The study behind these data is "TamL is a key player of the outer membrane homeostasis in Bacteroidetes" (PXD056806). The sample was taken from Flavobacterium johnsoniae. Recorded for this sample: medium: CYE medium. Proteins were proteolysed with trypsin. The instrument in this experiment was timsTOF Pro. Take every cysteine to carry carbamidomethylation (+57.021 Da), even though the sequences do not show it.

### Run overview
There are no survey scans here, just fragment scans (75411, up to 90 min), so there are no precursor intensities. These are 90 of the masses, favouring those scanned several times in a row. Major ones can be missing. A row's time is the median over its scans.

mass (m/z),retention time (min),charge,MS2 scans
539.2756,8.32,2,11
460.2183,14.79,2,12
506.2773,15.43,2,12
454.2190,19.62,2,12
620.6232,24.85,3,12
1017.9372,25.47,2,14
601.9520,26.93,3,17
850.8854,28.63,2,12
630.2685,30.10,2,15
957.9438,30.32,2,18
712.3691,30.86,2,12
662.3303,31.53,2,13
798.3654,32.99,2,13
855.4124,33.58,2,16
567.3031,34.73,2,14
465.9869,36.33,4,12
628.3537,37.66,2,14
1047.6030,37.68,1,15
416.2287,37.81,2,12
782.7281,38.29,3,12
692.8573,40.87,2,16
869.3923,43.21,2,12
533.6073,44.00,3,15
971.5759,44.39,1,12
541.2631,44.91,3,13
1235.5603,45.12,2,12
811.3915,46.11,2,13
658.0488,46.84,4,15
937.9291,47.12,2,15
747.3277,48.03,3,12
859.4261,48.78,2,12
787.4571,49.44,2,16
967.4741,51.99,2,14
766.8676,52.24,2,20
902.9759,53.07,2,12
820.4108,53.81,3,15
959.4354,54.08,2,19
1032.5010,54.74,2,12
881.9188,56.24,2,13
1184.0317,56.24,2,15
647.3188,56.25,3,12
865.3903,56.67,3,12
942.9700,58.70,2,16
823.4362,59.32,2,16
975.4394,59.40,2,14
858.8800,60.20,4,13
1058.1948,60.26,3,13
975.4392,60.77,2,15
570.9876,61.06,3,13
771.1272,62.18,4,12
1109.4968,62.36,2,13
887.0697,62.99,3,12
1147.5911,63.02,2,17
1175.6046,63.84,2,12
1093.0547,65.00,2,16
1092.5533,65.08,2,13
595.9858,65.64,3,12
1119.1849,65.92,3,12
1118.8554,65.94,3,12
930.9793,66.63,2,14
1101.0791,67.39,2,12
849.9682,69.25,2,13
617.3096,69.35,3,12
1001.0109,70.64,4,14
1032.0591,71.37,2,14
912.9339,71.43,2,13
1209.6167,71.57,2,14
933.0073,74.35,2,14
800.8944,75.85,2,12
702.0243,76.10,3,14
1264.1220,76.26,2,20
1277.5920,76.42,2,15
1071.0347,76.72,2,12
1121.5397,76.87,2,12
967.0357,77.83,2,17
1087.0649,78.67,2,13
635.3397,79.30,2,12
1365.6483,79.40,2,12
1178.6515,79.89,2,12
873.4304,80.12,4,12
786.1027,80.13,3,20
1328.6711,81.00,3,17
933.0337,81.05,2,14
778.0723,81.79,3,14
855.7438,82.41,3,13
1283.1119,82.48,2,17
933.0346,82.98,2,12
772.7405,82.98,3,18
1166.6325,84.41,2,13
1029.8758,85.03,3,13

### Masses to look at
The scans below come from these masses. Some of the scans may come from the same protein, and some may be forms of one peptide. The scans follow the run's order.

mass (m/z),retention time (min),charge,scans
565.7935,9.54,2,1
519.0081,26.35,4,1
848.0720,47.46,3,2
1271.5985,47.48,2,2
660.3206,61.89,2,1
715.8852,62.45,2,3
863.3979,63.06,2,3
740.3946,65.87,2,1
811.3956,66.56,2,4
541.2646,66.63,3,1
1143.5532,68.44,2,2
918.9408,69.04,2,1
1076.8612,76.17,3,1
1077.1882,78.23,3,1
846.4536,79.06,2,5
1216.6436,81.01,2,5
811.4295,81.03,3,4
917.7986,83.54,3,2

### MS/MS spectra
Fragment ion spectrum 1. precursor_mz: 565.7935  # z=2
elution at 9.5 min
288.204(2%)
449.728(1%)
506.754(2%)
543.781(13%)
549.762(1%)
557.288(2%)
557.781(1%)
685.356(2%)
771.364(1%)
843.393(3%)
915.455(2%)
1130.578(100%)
Proposed sequence: TPTEERELR, about even, 60%; alternatively something unlisted, about even, 40%
Source protein: TonB-dependent receptor, plug (Fjoh_3092, A5FFB9), if the peptide is right
What each peak is: 1130.578 prec | 843.393 b7 | 557.288 prec-NH3++ | 915.455 y7-NH3 | 506.754 y8-NH3++ | 685.356 y5-NH3 | 288.204 y2

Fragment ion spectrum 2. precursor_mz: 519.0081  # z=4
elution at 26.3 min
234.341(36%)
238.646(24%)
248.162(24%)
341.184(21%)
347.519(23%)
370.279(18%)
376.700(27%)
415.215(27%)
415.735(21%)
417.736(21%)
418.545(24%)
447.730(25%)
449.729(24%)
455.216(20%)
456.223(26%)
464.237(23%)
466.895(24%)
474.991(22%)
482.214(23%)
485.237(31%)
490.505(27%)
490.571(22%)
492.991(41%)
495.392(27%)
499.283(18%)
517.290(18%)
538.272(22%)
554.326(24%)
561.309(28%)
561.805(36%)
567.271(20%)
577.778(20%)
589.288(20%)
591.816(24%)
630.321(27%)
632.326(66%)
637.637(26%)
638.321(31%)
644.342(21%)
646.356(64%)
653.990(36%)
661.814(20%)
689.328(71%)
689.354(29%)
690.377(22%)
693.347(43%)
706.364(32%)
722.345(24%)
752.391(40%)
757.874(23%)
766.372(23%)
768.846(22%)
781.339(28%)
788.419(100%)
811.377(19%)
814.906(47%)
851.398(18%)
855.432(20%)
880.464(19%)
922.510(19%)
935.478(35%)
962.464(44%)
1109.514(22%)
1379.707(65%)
Proposed sequence: NAMKESHPDKFVGDEAGLK, highly likely, 90%
Source protein: DnaJ domain-containing protein (SAMN05444388_10799, A0A1M6YBL3)
What each peak is: 788.419 y8 | 632.326 y6 | 814.906 y15++ | 935.478 y9 | 638.321 y12++ | 689.354 y7 | 781.339 b7-NH3 | 499.283 y5-H2O | 517.290 y5

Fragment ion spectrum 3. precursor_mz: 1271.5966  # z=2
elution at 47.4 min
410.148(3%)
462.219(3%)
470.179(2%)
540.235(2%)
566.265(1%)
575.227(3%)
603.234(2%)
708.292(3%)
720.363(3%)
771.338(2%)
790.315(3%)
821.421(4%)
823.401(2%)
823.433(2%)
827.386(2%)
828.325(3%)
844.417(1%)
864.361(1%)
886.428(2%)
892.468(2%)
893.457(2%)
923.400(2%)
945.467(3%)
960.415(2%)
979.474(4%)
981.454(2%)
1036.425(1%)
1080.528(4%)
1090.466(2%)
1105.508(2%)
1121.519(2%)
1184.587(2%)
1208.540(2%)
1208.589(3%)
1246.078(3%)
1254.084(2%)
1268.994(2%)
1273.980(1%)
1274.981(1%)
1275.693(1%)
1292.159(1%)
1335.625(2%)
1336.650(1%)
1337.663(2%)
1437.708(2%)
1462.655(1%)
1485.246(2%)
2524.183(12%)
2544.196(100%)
Proposed sequence: MMLNESTGIQTQQTSATSGNSSIR, highly likely, 90%
Source protein: TonB-dependent receptor, plug (Fjoh_3092, A5FFB9)
What each peak is: 821.421 y8 | 979.474 y10 | 1080.528 y11 | 1208.589 y12 | 790.315 b7-NH3 | 720.363 y7 | 1105.508 b10 | 1437.708 y14 | 960.415 b9-NH3 | 1462.655 b13 | 864.361 b8 | 1336.650 y13

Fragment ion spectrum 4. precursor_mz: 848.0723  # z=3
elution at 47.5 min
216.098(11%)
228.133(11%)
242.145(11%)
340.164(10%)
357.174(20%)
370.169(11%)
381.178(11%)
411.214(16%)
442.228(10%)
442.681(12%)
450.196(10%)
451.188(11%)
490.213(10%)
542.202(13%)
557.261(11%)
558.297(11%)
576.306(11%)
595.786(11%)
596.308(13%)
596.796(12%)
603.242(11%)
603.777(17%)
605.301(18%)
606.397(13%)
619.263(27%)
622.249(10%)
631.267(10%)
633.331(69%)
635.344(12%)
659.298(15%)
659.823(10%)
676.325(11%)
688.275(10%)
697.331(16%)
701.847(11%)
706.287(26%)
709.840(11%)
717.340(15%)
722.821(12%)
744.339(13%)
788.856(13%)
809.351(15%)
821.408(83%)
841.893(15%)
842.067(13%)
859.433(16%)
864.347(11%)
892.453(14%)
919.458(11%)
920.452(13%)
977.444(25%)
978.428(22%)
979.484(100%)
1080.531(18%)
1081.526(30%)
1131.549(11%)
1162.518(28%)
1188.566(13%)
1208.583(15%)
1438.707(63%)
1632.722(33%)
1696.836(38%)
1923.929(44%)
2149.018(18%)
Same neutral mass as scan 3, in a different charge state and at about the same time. The peaks in common include that scan's b8, y8, y10, y11 and y12.
Proposed sequence: MMLNESTGIQTQQTSATSGNSSIR, almost certain, 99%
Source protein: TonB-dependent receptor, plug (Fjoh_3092, A5FFB9)
What each peak is: 979.484 y10 | 821.408 y8 | 633.331 y6 | 1923.929 y19 | 1632.722 b15-H2O | 619.263 b5 | 706.287 b6 | 977.444 b9 | 357.174 int. LNE | 1080.531 y11 | 2149.018 y21-H2O | 859.433 y17-H2O++ | 411.214 y8++ | 1208.583 y12 | 892.453 y9 | 842.067 prec-H2O+++ | 228.133 int. LN | 595.786 y12-H2O++ | 864.347 b8 | 558.297 y5-H2O | 1131.549 y22-H2O++ | 576.306 y5 | 490.213 b4 | 659.823 y13-H2O++ | 688.275 b6-H2O

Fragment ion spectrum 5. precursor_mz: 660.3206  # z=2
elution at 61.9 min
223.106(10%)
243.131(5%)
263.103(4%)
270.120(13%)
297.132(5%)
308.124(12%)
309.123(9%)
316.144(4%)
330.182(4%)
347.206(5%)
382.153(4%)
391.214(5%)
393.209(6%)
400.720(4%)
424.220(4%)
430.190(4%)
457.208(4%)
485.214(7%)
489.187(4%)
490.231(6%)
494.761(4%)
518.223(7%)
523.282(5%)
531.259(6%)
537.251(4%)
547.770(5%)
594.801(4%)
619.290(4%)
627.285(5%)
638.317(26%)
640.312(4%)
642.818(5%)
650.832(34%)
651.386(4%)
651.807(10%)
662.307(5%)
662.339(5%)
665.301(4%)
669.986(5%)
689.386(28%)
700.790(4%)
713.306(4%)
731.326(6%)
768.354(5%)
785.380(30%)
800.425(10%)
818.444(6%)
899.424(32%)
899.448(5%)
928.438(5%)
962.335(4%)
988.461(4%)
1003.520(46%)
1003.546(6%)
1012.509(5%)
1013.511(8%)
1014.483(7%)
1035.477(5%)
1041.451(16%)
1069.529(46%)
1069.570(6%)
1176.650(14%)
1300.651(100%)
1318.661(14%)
Proposed sequence: SYGLNFDVNYK, almost certain, 99%
Source protein: TonB-dependent receptor, plug (Fjoh_3092, A5FFB9)
What each peak is: 1069.529 y9 | 899.424 y7 | 785.380 y6 | 638.317 y5 | 308.124 b3 | 223.106 a2 | 651.807 prec-NH3++ | 518.223 b5-NH3 | 490.231 int. LNFD | 523.282 y4 | 768.354 y6-NH3 | 1012.509 y8 | 424.220 y3

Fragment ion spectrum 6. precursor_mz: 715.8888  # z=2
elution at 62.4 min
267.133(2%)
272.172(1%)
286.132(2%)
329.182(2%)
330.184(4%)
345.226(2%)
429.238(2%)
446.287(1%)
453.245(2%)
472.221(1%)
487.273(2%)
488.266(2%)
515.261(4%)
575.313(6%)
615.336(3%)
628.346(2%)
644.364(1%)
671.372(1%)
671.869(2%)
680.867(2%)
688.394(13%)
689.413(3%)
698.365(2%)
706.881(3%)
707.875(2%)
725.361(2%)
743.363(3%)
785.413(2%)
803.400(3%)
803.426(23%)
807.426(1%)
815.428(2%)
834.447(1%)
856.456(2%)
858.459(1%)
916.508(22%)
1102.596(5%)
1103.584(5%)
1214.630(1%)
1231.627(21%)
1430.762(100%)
Proposed sequence: AKEWLDIETGLR, almost certain, 99%
Source protein: TonB-dependent receptor, plug (Fjoh_3092, A5FFB9)
What each peak is: 1430.762 prec | 803.426 y7 | 916.508 y8 | 1231.627 y10 | 688.394 y6 | 575.313 y5 | 1102.596 y9 | 515.261 b4 | 743.363 b6 | 706.881 prec-H2O++ | 429.238 y4-NH3 | 725.361 b6-H2O | 628.346 b5 | 329.182 b3 | 345.226 y3 | 785.413 y7-H2O | 856.456 b7 | 671.372 y6-NH3

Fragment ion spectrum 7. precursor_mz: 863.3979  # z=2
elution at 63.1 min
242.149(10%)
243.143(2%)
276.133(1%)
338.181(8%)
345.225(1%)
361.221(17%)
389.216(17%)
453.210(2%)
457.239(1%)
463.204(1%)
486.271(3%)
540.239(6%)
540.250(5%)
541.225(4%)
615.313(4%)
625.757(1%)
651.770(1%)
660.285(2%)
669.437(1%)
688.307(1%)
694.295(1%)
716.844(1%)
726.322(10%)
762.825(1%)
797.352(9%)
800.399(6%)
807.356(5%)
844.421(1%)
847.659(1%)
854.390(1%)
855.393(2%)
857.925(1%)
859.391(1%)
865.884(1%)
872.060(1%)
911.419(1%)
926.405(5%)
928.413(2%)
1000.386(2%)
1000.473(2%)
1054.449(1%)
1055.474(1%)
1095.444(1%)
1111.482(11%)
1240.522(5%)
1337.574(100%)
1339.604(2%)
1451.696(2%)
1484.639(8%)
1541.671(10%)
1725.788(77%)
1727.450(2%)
Proposed sequence: unassigned

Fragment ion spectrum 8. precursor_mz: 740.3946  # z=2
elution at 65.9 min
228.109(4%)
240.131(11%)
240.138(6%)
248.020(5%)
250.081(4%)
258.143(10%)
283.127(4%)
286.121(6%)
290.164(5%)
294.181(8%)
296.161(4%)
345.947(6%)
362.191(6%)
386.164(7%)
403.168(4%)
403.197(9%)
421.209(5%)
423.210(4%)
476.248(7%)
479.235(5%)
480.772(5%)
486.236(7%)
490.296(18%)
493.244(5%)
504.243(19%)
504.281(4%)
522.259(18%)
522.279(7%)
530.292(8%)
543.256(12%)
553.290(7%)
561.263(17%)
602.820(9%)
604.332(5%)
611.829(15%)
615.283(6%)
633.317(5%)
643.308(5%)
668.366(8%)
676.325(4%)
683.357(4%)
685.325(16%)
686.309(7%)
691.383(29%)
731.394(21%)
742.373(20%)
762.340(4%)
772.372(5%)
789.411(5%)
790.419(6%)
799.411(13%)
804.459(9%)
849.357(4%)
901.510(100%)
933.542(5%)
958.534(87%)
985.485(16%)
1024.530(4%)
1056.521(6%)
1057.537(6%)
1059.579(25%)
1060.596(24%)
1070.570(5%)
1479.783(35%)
Proposed sequence: GSIYTGPISNPVFK, almost certain, 99%
Source protein: TonB-dependent receptor, plug (Fjoh_3092, A5FFB9)
What each peak is: 901.510 y8 | 958.534 y9 | 1479.783 prec | 691.383 y6 | 1059.579 y10 | 731.394 prec-H2O++ | 504.243 b5-H2O | 522.259 b5 | 490.296 y4 | 561.263 b6-H2O | 611.829 y11++ | 240.131 b3-H2O | 258.143 b3 | 403.197 b4-H2O | 602.820 y11-H2O++ | 804.459 y7 | 294.181 y2 | 530.292 y10++ | 668.366 y12++ | 789.411 b8 | 421.209 b4 | 676.325 b7

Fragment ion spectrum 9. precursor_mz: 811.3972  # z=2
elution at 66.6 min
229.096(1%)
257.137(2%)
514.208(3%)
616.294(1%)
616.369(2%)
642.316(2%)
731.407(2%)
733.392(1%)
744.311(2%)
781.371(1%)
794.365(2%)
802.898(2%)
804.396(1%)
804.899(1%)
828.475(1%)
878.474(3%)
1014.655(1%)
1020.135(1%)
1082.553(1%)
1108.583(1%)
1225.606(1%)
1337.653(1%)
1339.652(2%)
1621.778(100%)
Proposed sequence: HFNDMVFDTVIQR, highly likely, 90%
Source protein: Chromosome partitioning protein (SAMN05444388_103185, A0A1M7DNX8)
What each peak is: 1621.778 prec | 514.208 b4 | 878.474 y7 | 731.407 y6 | 744.311 b6 | 257.137 a2 | 1337.653 y11 | 1108.583 y9

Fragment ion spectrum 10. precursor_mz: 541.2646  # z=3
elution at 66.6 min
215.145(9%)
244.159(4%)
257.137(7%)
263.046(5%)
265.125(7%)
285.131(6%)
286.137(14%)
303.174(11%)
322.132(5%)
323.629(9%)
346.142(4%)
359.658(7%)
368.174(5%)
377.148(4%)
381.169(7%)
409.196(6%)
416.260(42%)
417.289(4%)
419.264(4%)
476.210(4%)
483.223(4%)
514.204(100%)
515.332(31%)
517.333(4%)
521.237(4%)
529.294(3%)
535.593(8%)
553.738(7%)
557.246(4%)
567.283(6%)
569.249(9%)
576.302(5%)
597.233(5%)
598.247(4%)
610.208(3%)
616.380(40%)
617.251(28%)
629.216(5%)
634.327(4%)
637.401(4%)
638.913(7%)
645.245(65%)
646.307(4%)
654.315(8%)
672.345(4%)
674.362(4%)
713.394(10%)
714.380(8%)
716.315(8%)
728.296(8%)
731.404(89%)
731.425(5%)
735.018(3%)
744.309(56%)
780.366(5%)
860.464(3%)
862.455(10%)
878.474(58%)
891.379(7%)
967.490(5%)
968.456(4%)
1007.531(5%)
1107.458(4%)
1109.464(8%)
Same neutral mass as scan 9, at another charge and at about the same time. Recurring here: scan 9's b4, b6, y6 and y7.
Proposed sequence: HFNDMVFDTVIQR, almost certain, 99%
Source protein: Chromosome partitioning protein (SAMN05444388_103185, A0A1M7DNX8)
What each peak is: 514.204 b4 | 731.404 y6 | 645.245 b5 | 878.474 y7 | 744.309 b6 | 416.260 y3 | 616.380 y5 | 515.332 y4 | 617.251 a5 | 303.174 y2 | 713.394 y6-H2O | 716.315 a6 | 714.380 y6-NH3 | 535.593 prec-NH3+++ | 381.169 b3-H2O | 257.137 a2 | 891.379 b7 | 285.131 b2 | 346.142 int. DMV | 377.148 int. FND | 1107.458 b9 | 860.464 y7-H2O

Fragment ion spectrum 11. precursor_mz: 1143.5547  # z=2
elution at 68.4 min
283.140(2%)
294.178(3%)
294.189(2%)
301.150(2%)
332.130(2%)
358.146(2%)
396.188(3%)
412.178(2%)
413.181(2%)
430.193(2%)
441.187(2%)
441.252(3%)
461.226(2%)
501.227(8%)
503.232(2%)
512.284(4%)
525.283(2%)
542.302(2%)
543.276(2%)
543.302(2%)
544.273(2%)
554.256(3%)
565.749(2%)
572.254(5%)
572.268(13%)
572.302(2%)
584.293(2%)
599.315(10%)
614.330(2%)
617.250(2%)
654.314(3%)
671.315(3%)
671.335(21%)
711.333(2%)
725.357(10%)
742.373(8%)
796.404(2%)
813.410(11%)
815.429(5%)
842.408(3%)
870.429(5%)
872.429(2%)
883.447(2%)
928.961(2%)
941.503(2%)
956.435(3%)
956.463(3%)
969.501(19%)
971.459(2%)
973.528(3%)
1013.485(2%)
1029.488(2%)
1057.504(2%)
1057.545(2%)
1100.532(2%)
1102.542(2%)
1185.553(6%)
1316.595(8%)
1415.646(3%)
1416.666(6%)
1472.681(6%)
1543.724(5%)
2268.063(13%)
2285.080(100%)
Proposed sequence: not identified
Some peaks fit a peptide that may have been co-isolated: TQAEAAVAAGVMQTNDQSAFFK/2 at m/z 1143.04, with 301.150 b3 | 430.193 b4 | 441.252 y3 | 501.227 b5 | 512.284 y4 | 572.268 b6 | 599.315 y5 | 671.335 b7 | 742.373 b8 | 813.410 b9 | 842.408 y7 | 870.429 b10 | 969.501 b11 | 1185.553 y10 | 1316.595 y11 | 1472.681 y13 | 1543.724 y14

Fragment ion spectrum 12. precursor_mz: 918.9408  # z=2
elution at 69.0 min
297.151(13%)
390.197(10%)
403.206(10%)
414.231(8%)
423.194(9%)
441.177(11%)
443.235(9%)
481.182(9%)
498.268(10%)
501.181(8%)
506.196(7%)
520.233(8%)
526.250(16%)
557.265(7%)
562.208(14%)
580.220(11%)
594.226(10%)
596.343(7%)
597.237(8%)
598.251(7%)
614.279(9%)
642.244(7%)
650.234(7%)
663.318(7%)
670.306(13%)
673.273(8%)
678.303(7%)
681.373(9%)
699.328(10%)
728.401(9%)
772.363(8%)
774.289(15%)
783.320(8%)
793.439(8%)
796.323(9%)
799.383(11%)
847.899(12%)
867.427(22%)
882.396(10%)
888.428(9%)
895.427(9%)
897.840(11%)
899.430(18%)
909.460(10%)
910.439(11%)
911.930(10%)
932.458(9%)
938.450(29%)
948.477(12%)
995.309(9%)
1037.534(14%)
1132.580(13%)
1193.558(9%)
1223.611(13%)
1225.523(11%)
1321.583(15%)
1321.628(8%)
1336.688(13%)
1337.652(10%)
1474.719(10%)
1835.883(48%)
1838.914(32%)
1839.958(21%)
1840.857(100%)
Proposed sequence: NGEIAEWVAGGNLYTDK, highly likely, 90%
Source protein: TonB-dependent receptor, plug (Fjoh_3092, A5FFB9)
What each peak is: 938.450 y9 | 867.427 y8 | 899.430 b8 | 526.250 y4 | 1037.534 y10 | 1223.611 y11 | 910.439 prec-NH3++ | 882.396 b8-NH3 | 1474.719 b14 | 614.279 b6

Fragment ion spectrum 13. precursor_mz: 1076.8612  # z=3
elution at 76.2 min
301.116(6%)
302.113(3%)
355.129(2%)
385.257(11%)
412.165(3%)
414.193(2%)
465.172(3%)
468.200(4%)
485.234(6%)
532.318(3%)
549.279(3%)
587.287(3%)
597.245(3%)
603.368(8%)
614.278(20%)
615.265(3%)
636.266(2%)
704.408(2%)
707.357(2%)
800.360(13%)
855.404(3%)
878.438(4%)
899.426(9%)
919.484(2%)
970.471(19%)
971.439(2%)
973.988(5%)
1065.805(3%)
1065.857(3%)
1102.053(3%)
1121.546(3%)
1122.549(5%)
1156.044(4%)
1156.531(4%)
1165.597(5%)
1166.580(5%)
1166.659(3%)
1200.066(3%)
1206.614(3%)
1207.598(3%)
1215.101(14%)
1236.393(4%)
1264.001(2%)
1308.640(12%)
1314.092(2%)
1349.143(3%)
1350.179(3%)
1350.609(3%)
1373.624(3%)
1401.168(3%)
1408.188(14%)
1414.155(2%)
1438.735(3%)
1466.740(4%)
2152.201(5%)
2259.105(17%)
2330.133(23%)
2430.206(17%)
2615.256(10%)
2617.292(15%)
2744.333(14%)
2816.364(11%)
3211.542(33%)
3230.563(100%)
Compared with scan 12, this peptide measures about 1391.69 Da heavier. Recurring here: scan 12's b6 and b8. Moved by the same mass: scan 12's y8 to 2259.105 (y20 here), y9 to 2330.133 (y21 here), y11 to 2615.256 (y23 here).
Proposed sequence: NGEIAEWVAGGNLYTDKFTENSQTAFPLR, highly likely, 90%
Source protein: TonB-dependent receptor, plug (Fjoh_3092, A5FFB9)
What each peak is: 2330.133 y21 | 614.278 b6 | 970.471 b9 | 2259.105 y20 | 2744.333 y24 | 1408.188 y25++ | 1215.101 y22++ | 800.360 b7 | 385.257 y3 | 2615.256 y23 | 899.426 b8 | 603.368 y5 | 485.234 b5 | 301.116 b3 | 1165.597 y21++ | 468.200 b5-NH3 | 1121.546 y20-NH3++ | 532.318 y4 | 1349.143 b25++ | 597.245 b6-NH3 | 1206.614 y22-NH3++ | 919.484 y8 | 704.408 y6 | 1414.155 b26-NH3++ | 414.193 b4

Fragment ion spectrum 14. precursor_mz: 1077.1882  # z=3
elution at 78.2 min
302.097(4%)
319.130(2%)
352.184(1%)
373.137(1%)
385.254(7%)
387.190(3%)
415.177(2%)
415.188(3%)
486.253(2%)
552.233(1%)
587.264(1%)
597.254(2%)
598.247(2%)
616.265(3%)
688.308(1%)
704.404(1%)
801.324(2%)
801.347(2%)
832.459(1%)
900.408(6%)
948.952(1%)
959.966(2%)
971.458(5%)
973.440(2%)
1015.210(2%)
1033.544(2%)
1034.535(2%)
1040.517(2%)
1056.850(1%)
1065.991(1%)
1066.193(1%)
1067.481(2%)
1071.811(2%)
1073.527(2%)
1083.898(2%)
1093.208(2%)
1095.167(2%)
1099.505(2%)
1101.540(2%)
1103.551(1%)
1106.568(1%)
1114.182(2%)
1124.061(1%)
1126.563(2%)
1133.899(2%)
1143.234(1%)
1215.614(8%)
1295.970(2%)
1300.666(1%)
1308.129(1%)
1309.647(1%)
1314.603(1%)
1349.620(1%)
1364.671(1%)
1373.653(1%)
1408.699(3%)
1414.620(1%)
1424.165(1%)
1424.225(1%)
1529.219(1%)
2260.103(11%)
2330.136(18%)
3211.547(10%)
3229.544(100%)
Relative to scan 13, the neutral mass is about 0.98 Da heavier. The peaks in common include scan 13's y3, y6 and y21. Shifted by that mass: that scan's b3 to 302.097, b4 to 415.177, b7 to 801.347, b8 to 900.408, b9 to 971.458.
Proposed sequence: N[Deamidated]GEIAEWVAGGNLYTDKFTENSQTAFPLR, highly likely, 85%; alternatively something unlisted, less likely, 15%
Source protein: TonB-dependent receptor, plug (Fjoh_3092, A5FFB9)
What each peak is: 3229.544 prec | 2330.136 y21 | 385.254 y3 | 900.408 b8 | 971.458 b9 | 302.097 b3 | 1033.544 y9 | 801.347 b7 | 415.177 b4 | 1101.540 y19++ | 597.254 b6-H2O | 1067.481 b11-H2O | 598.247 b6-NH3 | 1414.620 b26-NH3++ | 1308.129 y23++ | 1349.620 b25++ | 832.459 y7 | 704.404 y6

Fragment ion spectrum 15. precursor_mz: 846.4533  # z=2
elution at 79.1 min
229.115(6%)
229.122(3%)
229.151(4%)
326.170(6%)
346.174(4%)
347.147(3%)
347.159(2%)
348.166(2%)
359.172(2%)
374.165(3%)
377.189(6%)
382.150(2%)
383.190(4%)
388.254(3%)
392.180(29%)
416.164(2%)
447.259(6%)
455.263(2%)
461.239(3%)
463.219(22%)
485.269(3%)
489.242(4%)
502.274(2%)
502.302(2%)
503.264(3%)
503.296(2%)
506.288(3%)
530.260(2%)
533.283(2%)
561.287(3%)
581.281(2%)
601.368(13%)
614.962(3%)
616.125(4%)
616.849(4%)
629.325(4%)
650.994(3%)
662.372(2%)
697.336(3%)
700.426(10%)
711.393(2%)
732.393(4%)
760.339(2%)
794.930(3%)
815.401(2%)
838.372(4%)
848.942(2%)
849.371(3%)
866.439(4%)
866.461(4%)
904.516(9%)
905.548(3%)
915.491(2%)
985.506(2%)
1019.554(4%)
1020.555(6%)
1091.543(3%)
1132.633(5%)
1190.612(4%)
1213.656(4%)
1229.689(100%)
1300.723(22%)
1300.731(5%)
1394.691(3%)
Proposed sequence: DIYAPLDGFVVNAGIK, almost certain, 99%
Source protein: TonB-dependent receptor, plug (Fjoh_3092, A5FFB9)
What each peak is: 1229.689 y12 | 392.180 b3 | 463.219 b4 | 1300.723 y13 | 601.368 y6 | 700.426 y7 | 904.516 y9 | 326.170 int. PLD | 229.115 b2 | 1132.633 y11 | 1019.554 y10 | 732.393 y14++ | 1190.612 b11 | 629.325 int. PLDGFV | 383.190 int. PLDG | 388.254 y4 | 1091.543 b10 | 374.165 b3-H2O | 485.269 y5-NH3 | 530.260 int. PLDGF | 502.302 y5

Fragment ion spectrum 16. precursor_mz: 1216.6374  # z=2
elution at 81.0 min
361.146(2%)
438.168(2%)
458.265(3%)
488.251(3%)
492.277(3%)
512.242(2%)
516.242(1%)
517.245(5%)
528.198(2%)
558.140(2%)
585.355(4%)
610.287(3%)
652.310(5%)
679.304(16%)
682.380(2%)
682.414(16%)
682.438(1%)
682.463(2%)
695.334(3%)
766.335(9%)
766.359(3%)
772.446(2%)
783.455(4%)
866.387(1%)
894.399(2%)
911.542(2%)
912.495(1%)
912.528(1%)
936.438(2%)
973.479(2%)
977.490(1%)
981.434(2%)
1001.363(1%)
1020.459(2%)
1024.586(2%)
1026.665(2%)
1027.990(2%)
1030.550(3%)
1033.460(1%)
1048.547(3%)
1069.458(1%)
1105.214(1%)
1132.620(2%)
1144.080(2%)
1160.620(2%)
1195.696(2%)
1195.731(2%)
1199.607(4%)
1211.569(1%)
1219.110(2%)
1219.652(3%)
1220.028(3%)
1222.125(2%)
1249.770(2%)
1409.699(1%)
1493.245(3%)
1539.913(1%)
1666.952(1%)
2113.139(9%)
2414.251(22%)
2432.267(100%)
Proposed sequence: DGFPVYSGASSGLGLLQTPPLDLK, highly likely, 90%
Source protein: TonB-dependent receptor, plug (Fjoh_3092, A5FFB9)
What each peak is: 2432.267 prec | 679.304 b6 | 682.414 y6 | 766.335 b7 | 2113.139 y21 | 585.355 y5 | 783.455 y7 | 488.251 a5 | 1048.547 y21-NH3++ | 1024.586 y9 | 981.434 b10 | 894.399 b9 | 516.242 b5 | 1666.952 y17

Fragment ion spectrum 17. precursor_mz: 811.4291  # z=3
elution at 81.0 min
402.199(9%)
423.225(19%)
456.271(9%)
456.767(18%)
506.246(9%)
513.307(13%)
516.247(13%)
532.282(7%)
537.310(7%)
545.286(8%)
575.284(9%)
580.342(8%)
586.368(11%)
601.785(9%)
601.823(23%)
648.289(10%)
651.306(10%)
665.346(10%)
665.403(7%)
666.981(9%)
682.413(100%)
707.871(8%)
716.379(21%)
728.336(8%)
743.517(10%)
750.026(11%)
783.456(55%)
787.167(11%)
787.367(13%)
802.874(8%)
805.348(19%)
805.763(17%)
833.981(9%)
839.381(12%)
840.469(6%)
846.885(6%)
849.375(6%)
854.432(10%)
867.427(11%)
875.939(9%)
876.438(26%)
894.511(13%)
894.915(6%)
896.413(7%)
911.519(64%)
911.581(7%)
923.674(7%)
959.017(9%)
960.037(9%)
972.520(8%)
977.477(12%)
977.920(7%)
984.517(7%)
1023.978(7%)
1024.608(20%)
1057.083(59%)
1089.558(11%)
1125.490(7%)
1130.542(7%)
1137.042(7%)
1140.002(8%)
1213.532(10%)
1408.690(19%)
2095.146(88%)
Same neutral mass as scan 16, at another charge and at about the same time. The peaks in common include scan 16's b5, y6, y7 and y9.
Proposed sequence: DGFPVYSGASSGLGLLQTPPLDLK, highly likely, 90%
Source protein: TonB-dependent receptor, plug (Fjoh_3092, A5FFB9)
What each peak is: 682.413 y6 | 2095.146 y21-H2O | 911.519 y8 | 1057.083 y21++ | 783.456 y7 | 1024.608 y9 | 805.348 b8-H2O | 1408.690 b15 | 423.225 int. PPLD | 805.763 prec-NH3+++ | 894.511 y8-NH3 | 516.247 b5 | 575.284 int. PVYSGA | 456.271 y8++ | 959.017 y19++ | 833.981 y17++ | 1125.490 b12

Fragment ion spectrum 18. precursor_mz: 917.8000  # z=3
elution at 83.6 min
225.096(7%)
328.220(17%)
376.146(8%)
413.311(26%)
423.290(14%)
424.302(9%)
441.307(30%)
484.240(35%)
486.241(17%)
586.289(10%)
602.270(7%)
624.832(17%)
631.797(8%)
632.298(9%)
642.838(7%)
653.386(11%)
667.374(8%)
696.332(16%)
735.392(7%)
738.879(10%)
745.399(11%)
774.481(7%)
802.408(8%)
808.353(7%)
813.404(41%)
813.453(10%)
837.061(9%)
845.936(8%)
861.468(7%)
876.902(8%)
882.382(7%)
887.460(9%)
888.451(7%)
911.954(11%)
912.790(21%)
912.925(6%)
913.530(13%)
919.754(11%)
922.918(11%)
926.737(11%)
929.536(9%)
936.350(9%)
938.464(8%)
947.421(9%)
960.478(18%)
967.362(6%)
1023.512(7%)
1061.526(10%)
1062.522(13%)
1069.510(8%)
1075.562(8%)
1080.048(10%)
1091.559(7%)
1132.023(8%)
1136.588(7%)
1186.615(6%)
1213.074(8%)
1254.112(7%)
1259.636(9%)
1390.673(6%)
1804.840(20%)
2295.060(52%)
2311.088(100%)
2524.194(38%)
Proposed sequence: IITIPDYIFDGLQNSTFSEISYSK, highly likely, 90%
Source protein: TonB-dependent receptor, plug (Fjoh_3092, A5FFB9)
What each peak is: 2311.088 y20 | 813.404 y7 | 484.240 y4 | 441.307 b4 | 413.311 a4 | 1804.840 y16-H2O | 960.478 y8 | 328.220 b3 | 423.290 b4-H2O | 1062.522 y9 iso1 | 653.386 b6 | 1061.526 y9 | 929.536 b8 | 632.298 y11++ iso1 | 631.797 y11++ | 1254.112 y22-H2O++ | 1390.673 y12

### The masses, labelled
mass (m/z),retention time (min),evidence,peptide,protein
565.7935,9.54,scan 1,TPTEERELR (uncertain),"TonB-dependent receptor, plug (A5FFB9), if the peptide is right"
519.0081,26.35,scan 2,NAMKESHPDKFVGDEAGLK,DnaJ domain-containing protein (A0A1M6YBL3)
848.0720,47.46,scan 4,MMLNESTGIQTQQTSATSGNSSIR,"TonB-dependent receptor, plug (A5FFB9)"
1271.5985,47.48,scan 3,MMLNESTGIQTQQTSATSGNSSIR,"TonB-dependent receptor, plug (A5FFB9)"
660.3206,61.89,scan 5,SYGLNFDVNYK,"TonB-dependent receptor, plug (A5FFB9)"
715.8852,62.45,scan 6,AKEWLDIETGLR,"TonB-dependent receptor, plug (A5FFB9)"
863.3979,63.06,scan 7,no label,-
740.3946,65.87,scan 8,GSIYTGPISNPVFK,"TonB-dependent receptor, plug (A5FFB9)"
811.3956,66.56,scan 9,HFNDMVFDTVIQR,Chromosome partitioning protein (A0A1M7DNX8)
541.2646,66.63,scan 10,HFNDMVFDTVIQR,Chromosome partitioning protein (A0A1M7DNX8)
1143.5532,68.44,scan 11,no label,-
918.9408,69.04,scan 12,NGEIAEWVAGGNLYTDK,"TonB-dependent receptor, plug (A5FFB9)"
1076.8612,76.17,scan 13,NGEIAEWVAGGNLYTDKFTENSQTAFPLR,"TonB-dependent receptor, plug (A5FFB9)"
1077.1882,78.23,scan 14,N[Deamidated]GEIAEWVAGGNLYTDKFTENSQTAFPLR,"TonB-dependent receptor, plug (A5FFB9)"
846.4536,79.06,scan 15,DIYAPLDGFVVNAGIK,"TonB-dependent receptor, plug (A5FFB9)"
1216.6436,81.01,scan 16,DGFPVYSGASSGLGLLQTPPLDLK,"TonB-dependent receptor, plug (A5FFB9)"
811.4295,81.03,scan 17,DGFPVYSGASSGLGLLQTPPLDLK,"TonB-dependent receptor, plug (A5FFB9)"
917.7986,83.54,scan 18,IITIPDYIFDGLQNSTFSEISYSK,"TonB-dependent receptor, plug (A5FFB9)"

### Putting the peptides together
- Scans 3, 4, 5, 6, 8, 12, 13, 14, 15, 16, 17 and 18: 9 peptides of TonB-dependent receptor, plug (Fjoh_3092, A5FFB9). These scans cover residues 150-173, 187-210, 382-434, 451-462, 528-538 and 694-723 of its 726 residues. Scan 1 may belong here too.